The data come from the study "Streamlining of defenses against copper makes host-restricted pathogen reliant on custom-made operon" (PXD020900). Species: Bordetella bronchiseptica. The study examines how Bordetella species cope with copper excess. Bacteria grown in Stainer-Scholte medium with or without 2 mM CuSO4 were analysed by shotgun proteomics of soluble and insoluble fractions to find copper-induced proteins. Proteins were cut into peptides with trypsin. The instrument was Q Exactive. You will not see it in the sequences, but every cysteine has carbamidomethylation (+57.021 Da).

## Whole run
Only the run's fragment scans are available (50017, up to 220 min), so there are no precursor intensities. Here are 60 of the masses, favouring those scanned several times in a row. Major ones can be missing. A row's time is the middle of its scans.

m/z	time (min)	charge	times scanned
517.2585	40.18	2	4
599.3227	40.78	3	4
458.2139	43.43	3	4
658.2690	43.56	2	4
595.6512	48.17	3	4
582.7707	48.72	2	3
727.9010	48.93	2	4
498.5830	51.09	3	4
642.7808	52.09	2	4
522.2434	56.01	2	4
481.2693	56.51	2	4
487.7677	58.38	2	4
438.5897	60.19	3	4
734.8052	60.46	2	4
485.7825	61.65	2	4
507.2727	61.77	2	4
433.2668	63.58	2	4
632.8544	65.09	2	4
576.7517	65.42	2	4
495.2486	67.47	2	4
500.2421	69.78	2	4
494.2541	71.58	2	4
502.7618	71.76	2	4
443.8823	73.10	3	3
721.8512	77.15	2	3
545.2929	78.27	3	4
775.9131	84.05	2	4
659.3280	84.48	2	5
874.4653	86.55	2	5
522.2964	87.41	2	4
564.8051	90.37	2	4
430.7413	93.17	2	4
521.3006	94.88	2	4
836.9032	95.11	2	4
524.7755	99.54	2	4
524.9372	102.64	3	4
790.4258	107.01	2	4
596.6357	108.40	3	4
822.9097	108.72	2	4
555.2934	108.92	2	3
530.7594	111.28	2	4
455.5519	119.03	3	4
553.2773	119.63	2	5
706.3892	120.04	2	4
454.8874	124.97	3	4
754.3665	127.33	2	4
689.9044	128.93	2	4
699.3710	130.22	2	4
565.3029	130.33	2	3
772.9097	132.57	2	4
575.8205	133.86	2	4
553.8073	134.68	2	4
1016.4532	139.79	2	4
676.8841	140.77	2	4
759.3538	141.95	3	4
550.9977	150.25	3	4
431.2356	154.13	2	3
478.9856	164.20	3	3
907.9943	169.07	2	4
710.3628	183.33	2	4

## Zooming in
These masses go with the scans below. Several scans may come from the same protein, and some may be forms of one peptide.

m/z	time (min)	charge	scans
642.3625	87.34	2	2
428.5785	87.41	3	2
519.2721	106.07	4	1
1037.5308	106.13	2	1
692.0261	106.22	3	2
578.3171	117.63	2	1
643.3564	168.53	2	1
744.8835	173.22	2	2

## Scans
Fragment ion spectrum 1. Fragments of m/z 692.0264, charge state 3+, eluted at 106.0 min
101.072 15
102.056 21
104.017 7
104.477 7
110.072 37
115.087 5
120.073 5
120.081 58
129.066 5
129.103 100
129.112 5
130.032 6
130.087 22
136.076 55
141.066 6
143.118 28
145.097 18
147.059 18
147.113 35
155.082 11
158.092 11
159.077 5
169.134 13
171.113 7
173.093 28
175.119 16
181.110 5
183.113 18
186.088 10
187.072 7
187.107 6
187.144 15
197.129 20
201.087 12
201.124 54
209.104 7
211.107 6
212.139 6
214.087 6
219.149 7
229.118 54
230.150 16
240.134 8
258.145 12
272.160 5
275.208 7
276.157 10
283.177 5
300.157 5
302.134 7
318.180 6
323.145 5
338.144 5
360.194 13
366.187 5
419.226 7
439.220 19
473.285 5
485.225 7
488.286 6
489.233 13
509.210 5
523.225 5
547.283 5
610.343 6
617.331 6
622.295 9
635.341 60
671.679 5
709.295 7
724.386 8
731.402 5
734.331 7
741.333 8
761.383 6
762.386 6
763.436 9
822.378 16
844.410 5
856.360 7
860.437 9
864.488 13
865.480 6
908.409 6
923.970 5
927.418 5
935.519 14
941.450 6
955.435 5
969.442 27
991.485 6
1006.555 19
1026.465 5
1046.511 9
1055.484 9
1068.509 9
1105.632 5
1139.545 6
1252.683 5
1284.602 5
Assignment: LDAGQHAEFVAATKPVYEK
Reliability: 0.99
Source protein: TRAP transporter solute receptor, DctP family (L490_2091, A0ABR4RA09)
Peak annotations: 147.113 is y1, 276.157 is y2, 439.220 is y3, 635.341 is y5, 763.436 is y6, 864.488 is y7, 935.519 is y8, 1006.555 is y9, 1105.632 is y10, 1252.683 is y11, 229.118 is b2, 300.157 is b3, 622.295 is b6, 822.378 is b8, 969.442 is b9, 485.225 is b9(2+), 1068.509 is b10, 1139.545 is b11, 129.103 is y1-H2O, 130.087 is y1-NH3, 258.145 is y2-H2O, 617.331 is y5-H2O, 211.107 is b2-H2O, 201.124 is a2, 272.160 is a3, 941.450 is a9, 129.066 is int(AG), 143.118 is int(VA-CO), 145.097 is int(AT-CO), 155.082 is int(AT-H2O), 158.092 is int(GQ-CO), 159.077 is int(DA-CO), 169.134 is int(PV-CO), 171.113 is int(VA), 173.093 is int(AT), 181.110 is int(HA-CO), 186.088 is int(GQ), 187.072 is int(DA), 197.129 is int(PV), 201.087 is int(AE), 209.104 is int(HA), 212.139 is int(TK-H2O), 230.150 is int(TK), 318.180 is int(FVA), 323.145 is int(GQH), 338.144 is int(HAE), 360.194 is int(PVY), 488.286 is int(KPVY), 489.233 is int(PVYE), 101.072 is imm. Q, 102.056 is imm. E, 110.072 is imm. H, 120.081 is imm. F, 136.076 is imm. Y

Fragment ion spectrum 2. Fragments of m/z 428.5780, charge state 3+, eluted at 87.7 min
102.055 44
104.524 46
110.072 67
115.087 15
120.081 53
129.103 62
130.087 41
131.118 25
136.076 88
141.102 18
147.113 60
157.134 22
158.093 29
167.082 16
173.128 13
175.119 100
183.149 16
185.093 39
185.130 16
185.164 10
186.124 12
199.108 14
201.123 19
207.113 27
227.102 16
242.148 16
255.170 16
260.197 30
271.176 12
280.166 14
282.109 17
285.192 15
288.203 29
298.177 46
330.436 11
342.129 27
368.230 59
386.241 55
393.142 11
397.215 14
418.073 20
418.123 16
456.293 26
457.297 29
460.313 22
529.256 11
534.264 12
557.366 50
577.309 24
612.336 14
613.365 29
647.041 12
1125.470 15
Assignment: KGVTPEDPSLLK
Reliability: 0.99
Source protein: TRAP transporter solute receptor, DctP family (L490_2091, A0ABR4RA09)
Peak annotations: 147.113 is y1, 260.197 is y2, 460.313 is y4, 557.366 is y5, 186.124 is b2, 285.192 is b3, 386.241 is b4, 242.148 is b5(2+), 612.336 is b6, 129.103 is y1-H2O, 130.087 is y1-NH3, 368.230 is b4-H2O, 280.166 is int(VTP-H2O), 298.177 is int(VTP), 342.129 is int(PED), 102.055 is imm. E

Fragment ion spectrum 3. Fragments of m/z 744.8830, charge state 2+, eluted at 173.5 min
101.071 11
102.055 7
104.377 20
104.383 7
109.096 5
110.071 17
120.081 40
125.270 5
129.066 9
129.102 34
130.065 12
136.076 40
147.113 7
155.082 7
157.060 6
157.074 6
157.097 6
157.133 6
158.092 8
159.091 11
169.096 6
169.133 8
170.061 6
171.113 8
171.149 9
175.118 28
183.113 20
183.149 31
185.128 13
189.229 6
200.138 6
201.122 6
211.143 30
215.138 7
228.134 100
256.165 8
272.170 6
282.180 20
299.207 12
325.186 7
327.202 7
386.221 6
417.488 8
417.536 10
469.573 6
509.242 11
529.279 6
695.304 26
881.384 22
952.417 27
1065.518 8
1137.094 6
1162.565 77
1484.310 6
Assignment: AGVVPLAWGENGYR
Reliability: 0.99
Source protein: TRAP transporter solute receptor, DctP family (L490_2091, A0ABR4RA09)
Peak annotations: 175.118 is y1, 509.242 is y4, 695.304 is y6, 881.384 is y7, 952.417 is y8, 1065.518 is y9, 1162.565 is y10, 129.066 is b2, 228.134 is b3, 327.202 is b4, 158.092 is y1-NH3, 101.071 is a2, 200.138 is a3, 299.207 is a4, 129.102 is int(GV-CO), 157.097 is int(GV), 157.133 is int(LA-CO), 183.149 is int(PL-CO), 185.128 is int(LA), 211.143 is int(PL), 256.165 is int(GVV), 282.180 is int(PLA), 102.055 is imm. E, 136.076 is imm. Y, 159.091 is imm. W

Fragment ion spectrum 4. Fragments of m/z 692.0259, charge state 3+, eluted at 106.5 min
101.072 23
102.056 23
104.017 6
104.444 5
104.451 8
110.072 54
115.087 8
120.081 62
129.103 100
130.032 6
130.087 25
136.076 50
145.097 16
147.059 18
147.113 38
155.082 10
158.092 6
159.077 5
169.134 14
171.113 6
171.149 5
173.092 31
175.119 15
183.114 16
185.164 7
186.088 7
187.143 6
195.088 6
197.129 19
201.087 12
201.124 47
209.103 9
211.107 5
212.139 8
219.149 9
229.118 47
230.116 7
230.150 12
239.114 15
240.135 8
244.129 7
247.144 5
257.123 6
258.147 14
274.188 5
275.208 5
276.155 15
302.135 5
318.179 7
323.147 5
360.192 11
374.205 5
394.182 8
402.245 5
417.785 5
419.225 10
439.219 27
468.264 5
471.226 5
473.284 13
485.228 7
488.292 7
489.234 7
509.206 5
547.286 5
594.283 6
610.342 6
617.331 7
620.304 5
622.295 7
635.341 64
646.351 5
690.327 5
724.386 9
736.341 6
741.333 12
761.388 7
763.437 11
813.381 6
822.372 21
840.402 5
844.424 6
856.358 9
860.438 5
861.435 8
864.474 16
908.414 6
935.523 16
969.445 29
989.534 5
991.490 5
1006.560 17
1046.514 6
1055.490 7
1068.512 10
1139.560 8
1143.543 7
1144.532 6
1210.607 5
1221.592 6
Same precursor as scan 1. The peaks in common include scan 1's y1, y2, y3, y5, y6, y7, y8 and y9.
Assignment: LDAGQHAEFVAATKPVYEK
Reliability: 0.99
Source protein: TRAP transporter solute receptor, DctP family (L490_2091, A0ABR4RA09)
Peak annotations: 147.113 is y1, 276.155 is y2, 439.219 is y3, 635.341 is y5, 318.179 is y5(2+), 763.437 is y6, 864.474 is y7, 935.523 is y8, 468.264 is y8(2+), 1006.560 is y9, 229.118 is b2, 622.295 is b6, 822.372 is b8, 969.445 is b9, 1068.512 is b10, 1139.560 is b11, 129.103 is y1-H2O, 130.087 is y1-NH3, 258.147 is y2-H2O, 617.331 is y5-H2O, 989.534 is y9-NH3, 211.107 is b2-H2O, 201.124 is a2, 145.097 is int(AT-CO), 155.082 is int(AT-H2O), 158.092 is int(GQ-CO), 169.134 is int(PV-CO), 171.113 is int(VA), 173.092 is int(AT), 186.088 is int(GQ), 197.129 is int(PV), 201.087 is int(AE), 209.103 is int(HA), 212.139 is int(TK-H2O), 219.149 is int(FV-CO), 230.150 is int(TK), 244.129 is int(AAT), 247.144 is int(FV), 257.123 is int(AGQ), 323.147 is int(GQH), 360.192 is int(PVY), 394.182 is int(AGQH), 489.234 is int(PVYE), 101.072 is imm. Q, 102.056 is imm. E, 110.072 is imm. H, 120.081 is imm. F, 136.076 is imm. Y

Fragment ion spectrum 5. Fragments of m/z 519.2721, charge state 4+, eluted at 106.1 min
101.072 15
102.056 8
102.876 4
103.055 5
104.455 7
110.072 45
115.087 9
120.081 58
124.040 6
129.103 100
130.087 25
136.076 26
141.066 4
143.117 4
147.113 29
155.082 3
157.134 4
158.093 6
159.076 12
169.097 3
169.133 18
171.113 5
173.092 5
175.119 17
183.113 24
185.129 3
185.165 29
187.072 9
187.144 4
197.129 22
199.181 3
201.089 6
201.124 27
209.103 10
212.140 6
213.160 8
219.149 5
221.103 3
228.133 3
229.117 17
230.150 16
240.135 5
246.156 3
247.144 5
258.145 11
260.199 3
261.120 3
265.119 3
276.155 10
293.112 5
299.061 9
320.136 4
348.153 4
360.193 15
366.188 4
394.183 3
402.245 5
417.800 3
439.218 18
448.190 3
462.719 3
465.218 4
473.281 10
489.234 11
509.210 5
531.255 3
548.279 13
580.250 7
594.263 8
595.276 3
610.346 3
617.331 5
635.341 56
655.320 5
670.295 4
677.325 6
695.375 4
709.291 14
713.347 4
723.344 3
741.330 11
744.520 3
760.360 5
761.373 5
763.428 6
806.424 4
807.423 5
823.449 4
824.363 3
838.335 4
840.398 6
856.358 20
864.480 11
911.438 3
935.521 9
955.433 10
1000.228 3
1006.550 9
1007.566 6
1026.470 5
The same neutral mass as scan 1, at another charge and at about the same time. The peaks in common include that scan's y1, y2, y3, y5, y6, y7, y8 and y9.
Assignment: LDAGQHAEFVAATKPVYEK
Reliability: 0.99
Source protein: TRAP transporter solute receptor, DctP family (L490_2091, A0ABR4RA09)
Peak annotations: 147.113 is y1, 276.155 is y2, 439.218 is y3, 635.341 is y5, 763.428 is y6, 864.480 is y7, 935.521 is y8, 1006.550 is y9, 229.117 is b2, 129.103 is y1-H2O, 130.087 is y1-NH3, 258.145 is y2-H2O, 617.331 is y5-H2O, 201.124 is a2, 348.153 is int(AEF), 360.193 is int(PVY), 394.183 is int(AGQH), 489.234 is int(PVYE), 101.072 is imm. Q, 102.056 is imm. E, 110.072 is imm. H, 120.081 is imm. F, 136.076 is imm. Y

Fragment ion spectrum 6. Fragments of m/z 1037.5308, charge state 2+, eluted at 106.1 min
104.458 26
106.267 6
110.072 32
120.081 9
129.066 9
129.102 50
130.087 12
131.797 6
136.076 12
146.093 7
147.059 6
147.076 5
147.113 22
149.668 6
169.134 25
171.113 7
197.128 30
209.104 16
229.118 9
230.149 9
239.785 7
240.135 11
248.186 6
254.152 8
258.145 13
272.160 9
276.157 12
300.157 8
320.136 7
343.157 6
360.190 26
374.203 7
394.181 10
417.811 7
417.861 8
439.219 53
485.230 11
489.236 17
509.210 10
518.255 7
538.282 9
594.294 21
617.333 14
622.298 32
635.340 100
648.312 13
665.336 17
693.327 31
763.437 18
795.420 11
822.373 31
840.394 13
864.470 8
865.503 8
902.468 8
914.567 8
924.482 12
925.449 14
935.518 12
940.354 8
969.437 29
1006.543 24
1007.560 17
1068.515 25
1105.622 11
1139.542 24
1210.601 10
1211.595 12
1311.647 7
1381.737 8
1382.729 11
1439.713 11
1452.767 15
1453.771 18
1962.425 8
Same neutral mass as scan 4, in a different charge state and at about the same time. Recurring here: scan 4's y1, y2, y3, y5, y6, y7, y8 and y9.
Assignment: LDAGQHAEFVAATKPVYEK
Reliability: 0.99
Source protein: TRAP transporter solute receptor, DctP family (L490_2091, A0ABR4RA09)
Peak annotations: 147.113 is y1, 276.157 is y2, 439.219 is y3, 538.282 is y4, 635.340 is y5, 763.437 is y6, 864.470 is y7, 935.518 is y8, 1006.543 is y9, 1105.622 is y10, 1381.737 is y12, 1452.767 is y13, 795.420 is y14(2+), 229.118 is b2, 300.157 is b3, 485.230 is b5, 622.298 is b6, 693.327 is b7, 822.373 is b8, 969.437 is b9, 1068.515 is b10, 1139.542 is b11, 1210.601 is b12, 1311.647 is b13, 1439.713 is b14, 129.102 is y1-H2O, 130.087 is y1-NH3, 258.145 is y2-H2O, 617.333 is y5-H2O, 272.160 is a3, 665.336 is a7, 129.066 is int(AG), 169.134 is int(PV-CO), 171.113 is int(VA), 197.128 is int(PV), 209.104 is int(HA), 230.149 is int(TK), 360.190 is int(PVY), 394.181 is int(AGQH), 489.236 is int(PVYE), 110.072 is imm. H, 120.081 is imm. F, 136.076 is imm. Y, 1211.595 is b12 isotope, 1382.729 is y12 isotope, 1453.771 is y13 isotope

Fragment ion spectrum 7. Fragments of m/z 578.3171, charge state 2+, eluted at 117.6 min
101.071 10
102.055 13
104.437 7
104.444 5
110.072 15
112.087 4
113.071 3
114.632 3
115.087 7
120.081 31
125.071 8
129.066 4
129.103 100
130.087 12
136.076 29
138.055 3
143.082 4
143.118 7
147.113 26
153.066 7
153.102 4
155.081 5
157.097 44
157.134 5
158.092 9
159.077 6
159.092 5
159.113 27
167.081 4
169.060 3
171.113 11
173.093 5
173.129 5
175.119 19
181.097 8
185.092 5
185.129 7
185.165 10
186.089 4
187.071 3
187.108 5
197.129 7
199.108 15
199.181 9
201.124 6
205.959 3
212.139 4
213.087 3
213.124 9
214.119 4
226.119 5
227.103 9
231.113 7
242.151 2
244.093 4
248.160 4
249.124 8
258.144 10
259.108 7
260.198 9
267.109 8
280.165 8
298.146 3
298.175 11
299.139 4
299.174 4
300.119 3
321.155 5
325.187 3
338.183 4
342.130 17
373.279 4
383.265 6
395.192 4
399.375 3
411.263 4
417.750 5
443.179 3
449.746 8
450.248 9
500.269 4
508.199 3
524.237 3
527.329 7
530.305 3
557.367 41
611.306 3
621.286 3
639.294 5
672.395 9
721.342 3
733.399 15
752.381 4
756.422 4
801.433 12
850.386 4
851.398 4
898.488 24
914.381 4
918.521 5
Against scan 2, this peptide measures about 128.09 Da lighter. The peaks in common include that scan's y1, y2 and y5. Shifted by that mass: that scan's b3 to 157.097 (b2 here), b4 to 258.144 (b3 here).
Assignment: GVTPEDPSLLK
Reliability: 0.99
Source protein: TRAP transporter solute receptor, DctP family (L490_2091, A0ABR4RA09)
Peak annotations: 147.113 is y1, 260.198 is y2, 373.279 is y3, 557.367 is y5, 672.395 is y6, 801.433 is y7, 898.488 is y8, 449.746 is y8(2+), 500.269 is y9(2+), 157.097 is b2, 258.144 is b3, 130.087 is y1-NH3, 129.103 is a2, 280.165 is int(VTP-H2O), 298.175 is int(VTP), 300.119 is int(DPS), 342.130 is int(PED), 411.263 is int(PSLL), 443.179 is int(TPED), 639.294 is int(PEDPSL), 102.055 is imm. E, 450.248 is y8(2+) isotope

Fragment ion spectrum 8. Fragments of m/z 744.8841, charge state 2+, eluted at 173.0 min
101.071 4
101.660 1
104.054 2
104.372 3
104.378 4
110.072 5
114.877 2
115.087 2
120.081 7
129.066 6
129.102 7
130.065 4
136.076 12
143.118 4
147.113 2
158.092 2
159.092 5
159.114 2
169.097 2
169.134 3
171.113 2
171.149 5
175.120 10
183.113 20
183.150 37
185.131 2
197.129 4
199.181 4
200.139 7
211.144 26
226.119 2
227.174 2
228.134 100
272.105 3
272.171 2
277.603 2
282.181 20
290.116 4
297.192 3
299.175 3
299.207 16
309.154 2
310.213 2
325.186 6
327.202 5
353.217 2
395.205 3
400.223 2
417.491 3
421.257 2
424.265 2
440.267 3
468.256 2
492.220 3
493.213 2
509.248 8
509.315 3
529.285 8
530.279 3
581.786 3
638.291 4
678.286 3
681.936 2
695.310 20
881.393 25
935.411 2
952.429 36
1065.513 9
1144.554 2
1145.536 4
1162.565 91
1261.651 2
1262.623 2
The same precursor as scan 3. Shared peaks include scan 3's b4, y1, y4, y6, y7, y8, y9 and y10.
Assignment: AGVVPLAWGENGYR
Reliability: 0.99
Source protein: TRAP transporter solute receptor, DctP family (L490_2091, A0ABR4RA09)
Peak annotations: 175.120 is y1, 395.205 is y3, 509.248 is y4, 638.291 is y5, 695.310 is y6, 881.393 is y7, 952.429 is y8, 1065.513 is y9, 1162.565 is y10, 581.786 is y10(2+), 129.066 is b2, 228.134 is b3, 327.202 is b4, 158.092 is y1-NH3, 492.220 is y4-NH3, 678.286 is y6-NH3, 935.411 is y8-NH3, 1144.554 is y10-H2O, 1145.536 is y10-NH3, 101.071 is a2, 200.139 is a3, 299.207 is a4, 169.134 is int(VP-CO), 183.150 is int(PL-CO), 185.131 is int(LA), 197.129 is int(VP), 211.144 is int(PL), 282.181 is int(PLA), 310.213 is int(VPL), 353.217 is int(GVVP), 136.076 is imm. Y, 159.092 is imm. W

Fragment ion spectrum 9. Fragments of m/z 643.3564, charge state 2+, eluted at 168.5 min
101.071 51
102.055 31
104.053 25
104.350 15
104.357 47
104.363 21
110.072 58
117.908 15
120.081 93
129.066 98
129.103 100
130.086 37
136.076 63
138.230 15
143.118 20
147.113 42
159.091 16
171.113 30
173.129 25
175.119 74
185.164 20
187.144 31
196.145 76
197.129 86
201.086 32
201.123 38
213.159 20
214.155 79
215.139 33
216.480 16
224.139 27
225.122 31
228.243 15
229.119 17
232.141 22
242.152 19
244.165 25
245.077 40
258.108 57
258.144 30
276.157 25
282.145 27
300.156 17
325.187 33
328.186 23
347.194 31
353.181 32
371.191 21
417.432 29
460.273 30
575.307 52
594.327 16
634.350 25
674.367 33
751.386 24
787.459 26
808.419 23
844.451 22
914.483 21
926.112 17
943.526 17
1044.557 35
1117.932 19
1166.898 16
Assignment: QIGAELVDLAEK
Reliability: 0.99
Source protein: TRAP transporter solute receptor, DctP family (L490_2091, A0ABR4RA09)
Peak annotations: 147.113 is y1, 276.157 is y2, 347.194 is y3, 460.273 is y4, 575.307 is y5, 674.367 is y6, 787.459 is y7, 1044.557 is y10, 242.152 is b2, 129.103 is y1-H2O, 130.086 is y1-NH3, 258.144 is y2-H2O, 224.139 is b2-H2O, 225.122 is b2-NH3, 282.145 is b3-NH3, 353.181 is b4-NH3, 594.327 is b6-H2O, 808.419 is b8-H2O, 101.071 is a1, 214.155 is a2, 634.350 is parent-H2O(2+), 258.108 is int(GAE), 300.156 is int(DLA), 328.186 is int(LVD), 371.191 is int(IGAE), 102.055 is imm. E

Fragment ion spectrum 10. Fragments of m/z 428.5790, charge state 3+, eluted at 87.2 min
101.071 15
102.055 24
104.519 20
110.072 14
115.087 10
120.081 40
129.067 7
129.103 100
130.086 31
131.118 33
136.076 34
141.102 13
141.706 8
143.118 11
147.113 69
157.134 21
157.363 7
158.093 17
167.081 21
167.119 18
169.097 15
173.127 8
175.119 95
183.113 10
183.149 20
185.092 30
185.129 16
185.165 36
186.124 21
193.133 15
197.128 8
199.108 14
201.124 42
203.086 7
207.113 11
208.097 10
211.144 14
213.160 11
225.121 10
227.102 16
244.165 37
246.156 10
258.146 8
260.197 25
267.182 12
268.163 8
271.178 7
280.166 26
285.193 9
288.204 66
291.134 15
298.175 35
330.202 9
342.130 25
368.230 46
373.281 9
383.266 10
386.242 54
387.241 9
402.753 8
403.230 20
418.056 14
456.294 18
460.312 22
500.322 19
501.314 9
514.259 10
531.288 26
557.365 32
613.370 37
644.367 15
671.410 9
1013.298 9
The same precursor as scan 2. Shared peaks include that scan's b2, b3, b4, y1, y2, y4 and y5.
Assignment: KGVTPEDPSLLK
Reliability: 0.99
Source protein: TRAP transporter solute receptor, DctP family (L490_2091, A0ABR4RA09)
Peak annotations: 147.113 is y1, 260.197 is y2, 373.281 is y3, 460.312 is y4, 557.365 is y5, 186.124 is b2, 285.193 is b3, 386.242 is b4, 129.103 is y1-H2O, 130.086 is y1-NH3, 169.097 is b2-NH3, 267.182 is b3-H2O, 268.163 is b3-NH3, 368.230 is b4-H2O, 258.146 is int(GVT), 280.166 is int(VTP-H2O), 298.175 is int(VTP), 342.130 is int(PED), 102.055 is imm. E

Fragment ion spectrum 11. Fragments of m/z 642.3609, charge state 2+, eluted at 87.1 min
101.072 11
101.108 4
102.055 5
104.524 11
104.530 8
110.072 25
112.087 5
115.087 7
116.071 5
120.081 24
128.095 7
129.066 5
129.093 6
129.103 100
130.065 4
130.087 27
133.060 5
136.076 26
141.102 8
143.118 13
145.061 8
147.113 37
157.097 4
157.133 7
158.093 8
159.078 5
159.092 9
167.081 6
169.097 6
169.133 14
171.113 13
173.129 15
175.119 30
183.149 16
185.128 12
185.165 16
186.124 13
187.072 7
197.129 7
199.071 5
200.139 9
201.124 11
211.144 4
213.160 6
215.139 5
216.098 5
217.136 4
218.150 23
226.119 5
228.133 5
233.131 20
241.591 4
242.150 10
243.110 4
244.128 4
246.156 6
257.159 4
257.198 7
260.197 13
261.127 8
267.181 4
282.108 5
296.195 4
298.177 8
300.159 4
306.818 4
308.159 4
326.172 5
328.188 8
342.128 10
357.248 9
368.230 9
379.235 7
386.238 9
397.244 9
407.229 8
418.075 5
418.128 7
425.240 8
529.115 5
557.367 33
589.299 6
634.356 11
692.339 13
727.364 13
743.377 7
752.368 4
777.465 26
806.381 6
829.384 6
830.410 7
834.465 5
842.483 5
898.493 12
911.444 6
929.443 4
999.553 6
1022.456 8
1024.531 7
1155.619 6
Same neutral mass as scan 2, at another charge. The peaks in common include scan 2's b2, b4, y1, y2 and y5.
Assignment: KGVTPEDPSLLK
Reliability: 0.99
Source protein: TRAP transporter solute receptor, DctP family (L490_2091, A0ABR4RA09)
Peak annotations: 147.113 is y1, 260.197 is y2, 557.367 is y5, 898.493 is y8, 999.553 is y9, 1155.619 is y11, 186.124 is b2, 386.238 is b4, 727.364 is b7, 911.444 is b9, 1024.531 is b10, 129.103 is y1-H2O, 130.087 is y1-NH3, 328.188 is y6-NH3(2+), 169.097 is b2-NH3, 267.181 is b3-H2O, 368.230 is b4-H2O, 101.108 is a1, 257.198 is a3, 298.177 is int(VTP), 342.128 is int(PED), 102.055 is imm. E

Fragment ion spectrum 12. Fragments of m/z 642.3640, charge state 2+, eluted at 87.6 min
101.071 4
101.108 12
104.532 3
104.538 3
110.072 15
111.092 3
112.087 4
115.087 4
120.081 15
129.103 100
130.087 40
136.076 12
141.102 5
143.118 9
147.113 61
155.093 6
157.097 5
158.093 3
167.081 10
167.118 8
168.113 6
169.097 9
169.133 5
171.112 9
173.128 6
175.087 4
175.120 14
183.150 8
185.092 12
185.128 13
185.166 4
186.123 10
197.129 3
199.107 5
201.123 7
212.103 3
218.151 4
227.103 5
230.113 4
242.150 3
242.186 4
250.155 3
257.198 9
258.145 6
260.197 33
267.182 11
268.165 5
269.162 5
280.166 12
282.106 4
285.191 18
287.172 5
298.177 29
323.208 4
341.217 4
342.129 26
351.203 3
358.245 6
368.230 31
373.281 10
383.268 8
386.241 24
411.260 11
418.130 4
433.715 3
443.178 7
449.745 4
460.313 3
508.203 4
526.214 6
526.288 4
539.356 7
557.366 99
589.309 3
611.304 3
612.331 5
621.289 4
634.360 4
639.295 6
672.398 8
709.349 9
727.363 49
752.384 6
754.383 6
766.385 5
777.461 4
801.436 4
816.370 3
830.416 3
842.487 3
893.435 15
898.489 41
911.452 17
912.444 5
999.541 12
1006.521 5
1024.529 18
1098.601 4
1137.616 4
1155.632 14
Same neutral mass as scan 2, in a different charge state and at about the same time. The peaks in common include that scan's b2, b3, b4, b6, y1, y2, y4 and y5.
Assignment: KGVTPEDPSLLK
Reliability: 0.99
Source protein: TRAP transporter solute receptor, DctP family (L490_2091, A0ABR4RA09)
Peak annotations: 147.113 is y1, 260.197 is y2, 373.281 is y3, 460.313 is y4, 557.366 is y5, 672.398 is y6, 801.436 is y7, 898.489 is y8, 449.745 is y8(2+), 999.541 is y9, 1098.601 is y10, 1155.632 is y11, 186.123 is b2, 285.191 is b3, 386.241 is b4, 612.331 is b6, 727.363 is b7, 911.452 is b9, 1024.529 is b10, 1137.616 is b11, 129.103 is y1-H2O, 130.087 is y1-NH3, 242.186 is y2-H2O, 539.356 is y5-H2O, 168.113 is b2-H2O, 169.097 is b2-NH3, 267.182 is b3-H2O, 268.165 is b3-NH3, 368.230 is b4-H2O, 709.349 is b7-H2O, 893.435 is b9-H2O, 1006.521 is b10-H2O, 101.108 is a1, 257.198 is a3, 358.245 is a4, 157.097 is int(GV), 167.081 is int(PS-H2O), 171.112 is int(TP-CO), 173.128 is int(VT-CO), 185.092 is int(PS), 199.107 is int(TP), 201.123 is int(VT), 227.103 is int(PE), 258.145 is int(GVT), 280.166 is int(VTP-H2O), 298.177 is int(VTP), 342.129 is int(PED), 411.260 is int(PSLL), 443.178 is int(TPED), 526.214 is int(PEDPS), 639.295 is int(PEDPSL)

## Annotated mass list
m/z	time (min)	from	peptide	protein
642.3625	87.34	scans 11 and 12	KGVTPEDPSLLK	TRAP transporter solute receptor, DctP family (A0ABR4RA09)
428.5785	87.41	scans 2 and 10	KGVTPEDPSLLK	TRAP transporter solute receptor, DctP family (A0ABR4RA09)
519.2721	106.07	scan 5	LDAGQHAEFVAATKPVYEK	TRAP transporter solute receptor, DctP family (A0ABR4RA09)
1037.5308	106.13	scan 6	LDAGQHAEFVAATKPVYEK	TRAP transporter solute receptor, DctP family (A0ABR4RA09)
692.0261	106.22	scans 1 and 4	LDAGQHAEFVAATKPVYEK	TRAP transporter solute receptor, DctP family (A0ABR4RA09)
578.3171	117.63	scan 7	GVTPEDPSLLK	TRAP transporter solute receptor, DctP family (A0ABR4RA09)
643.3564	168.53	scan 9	QIGAELVDLAEK	TRAP transporter solute receptor, DctP family (A0ABR4RA09)
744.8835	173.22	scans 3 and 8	AGVVPLAWGENGYR	TRAP transporter solute receptor, DctP family (A0ABR4RA09)

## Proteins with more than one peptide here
- Scans 1, 2, 3, 4, 5, 6, 7, 8, 9, 10, 11 and 12: 5 peptides of TRAP transporter solute receptor, DctP family (L490_2091, A0ABR4RA09). These scans cover residues 140-153, 279-290, 302-320 and 324-335 of its 342 residues.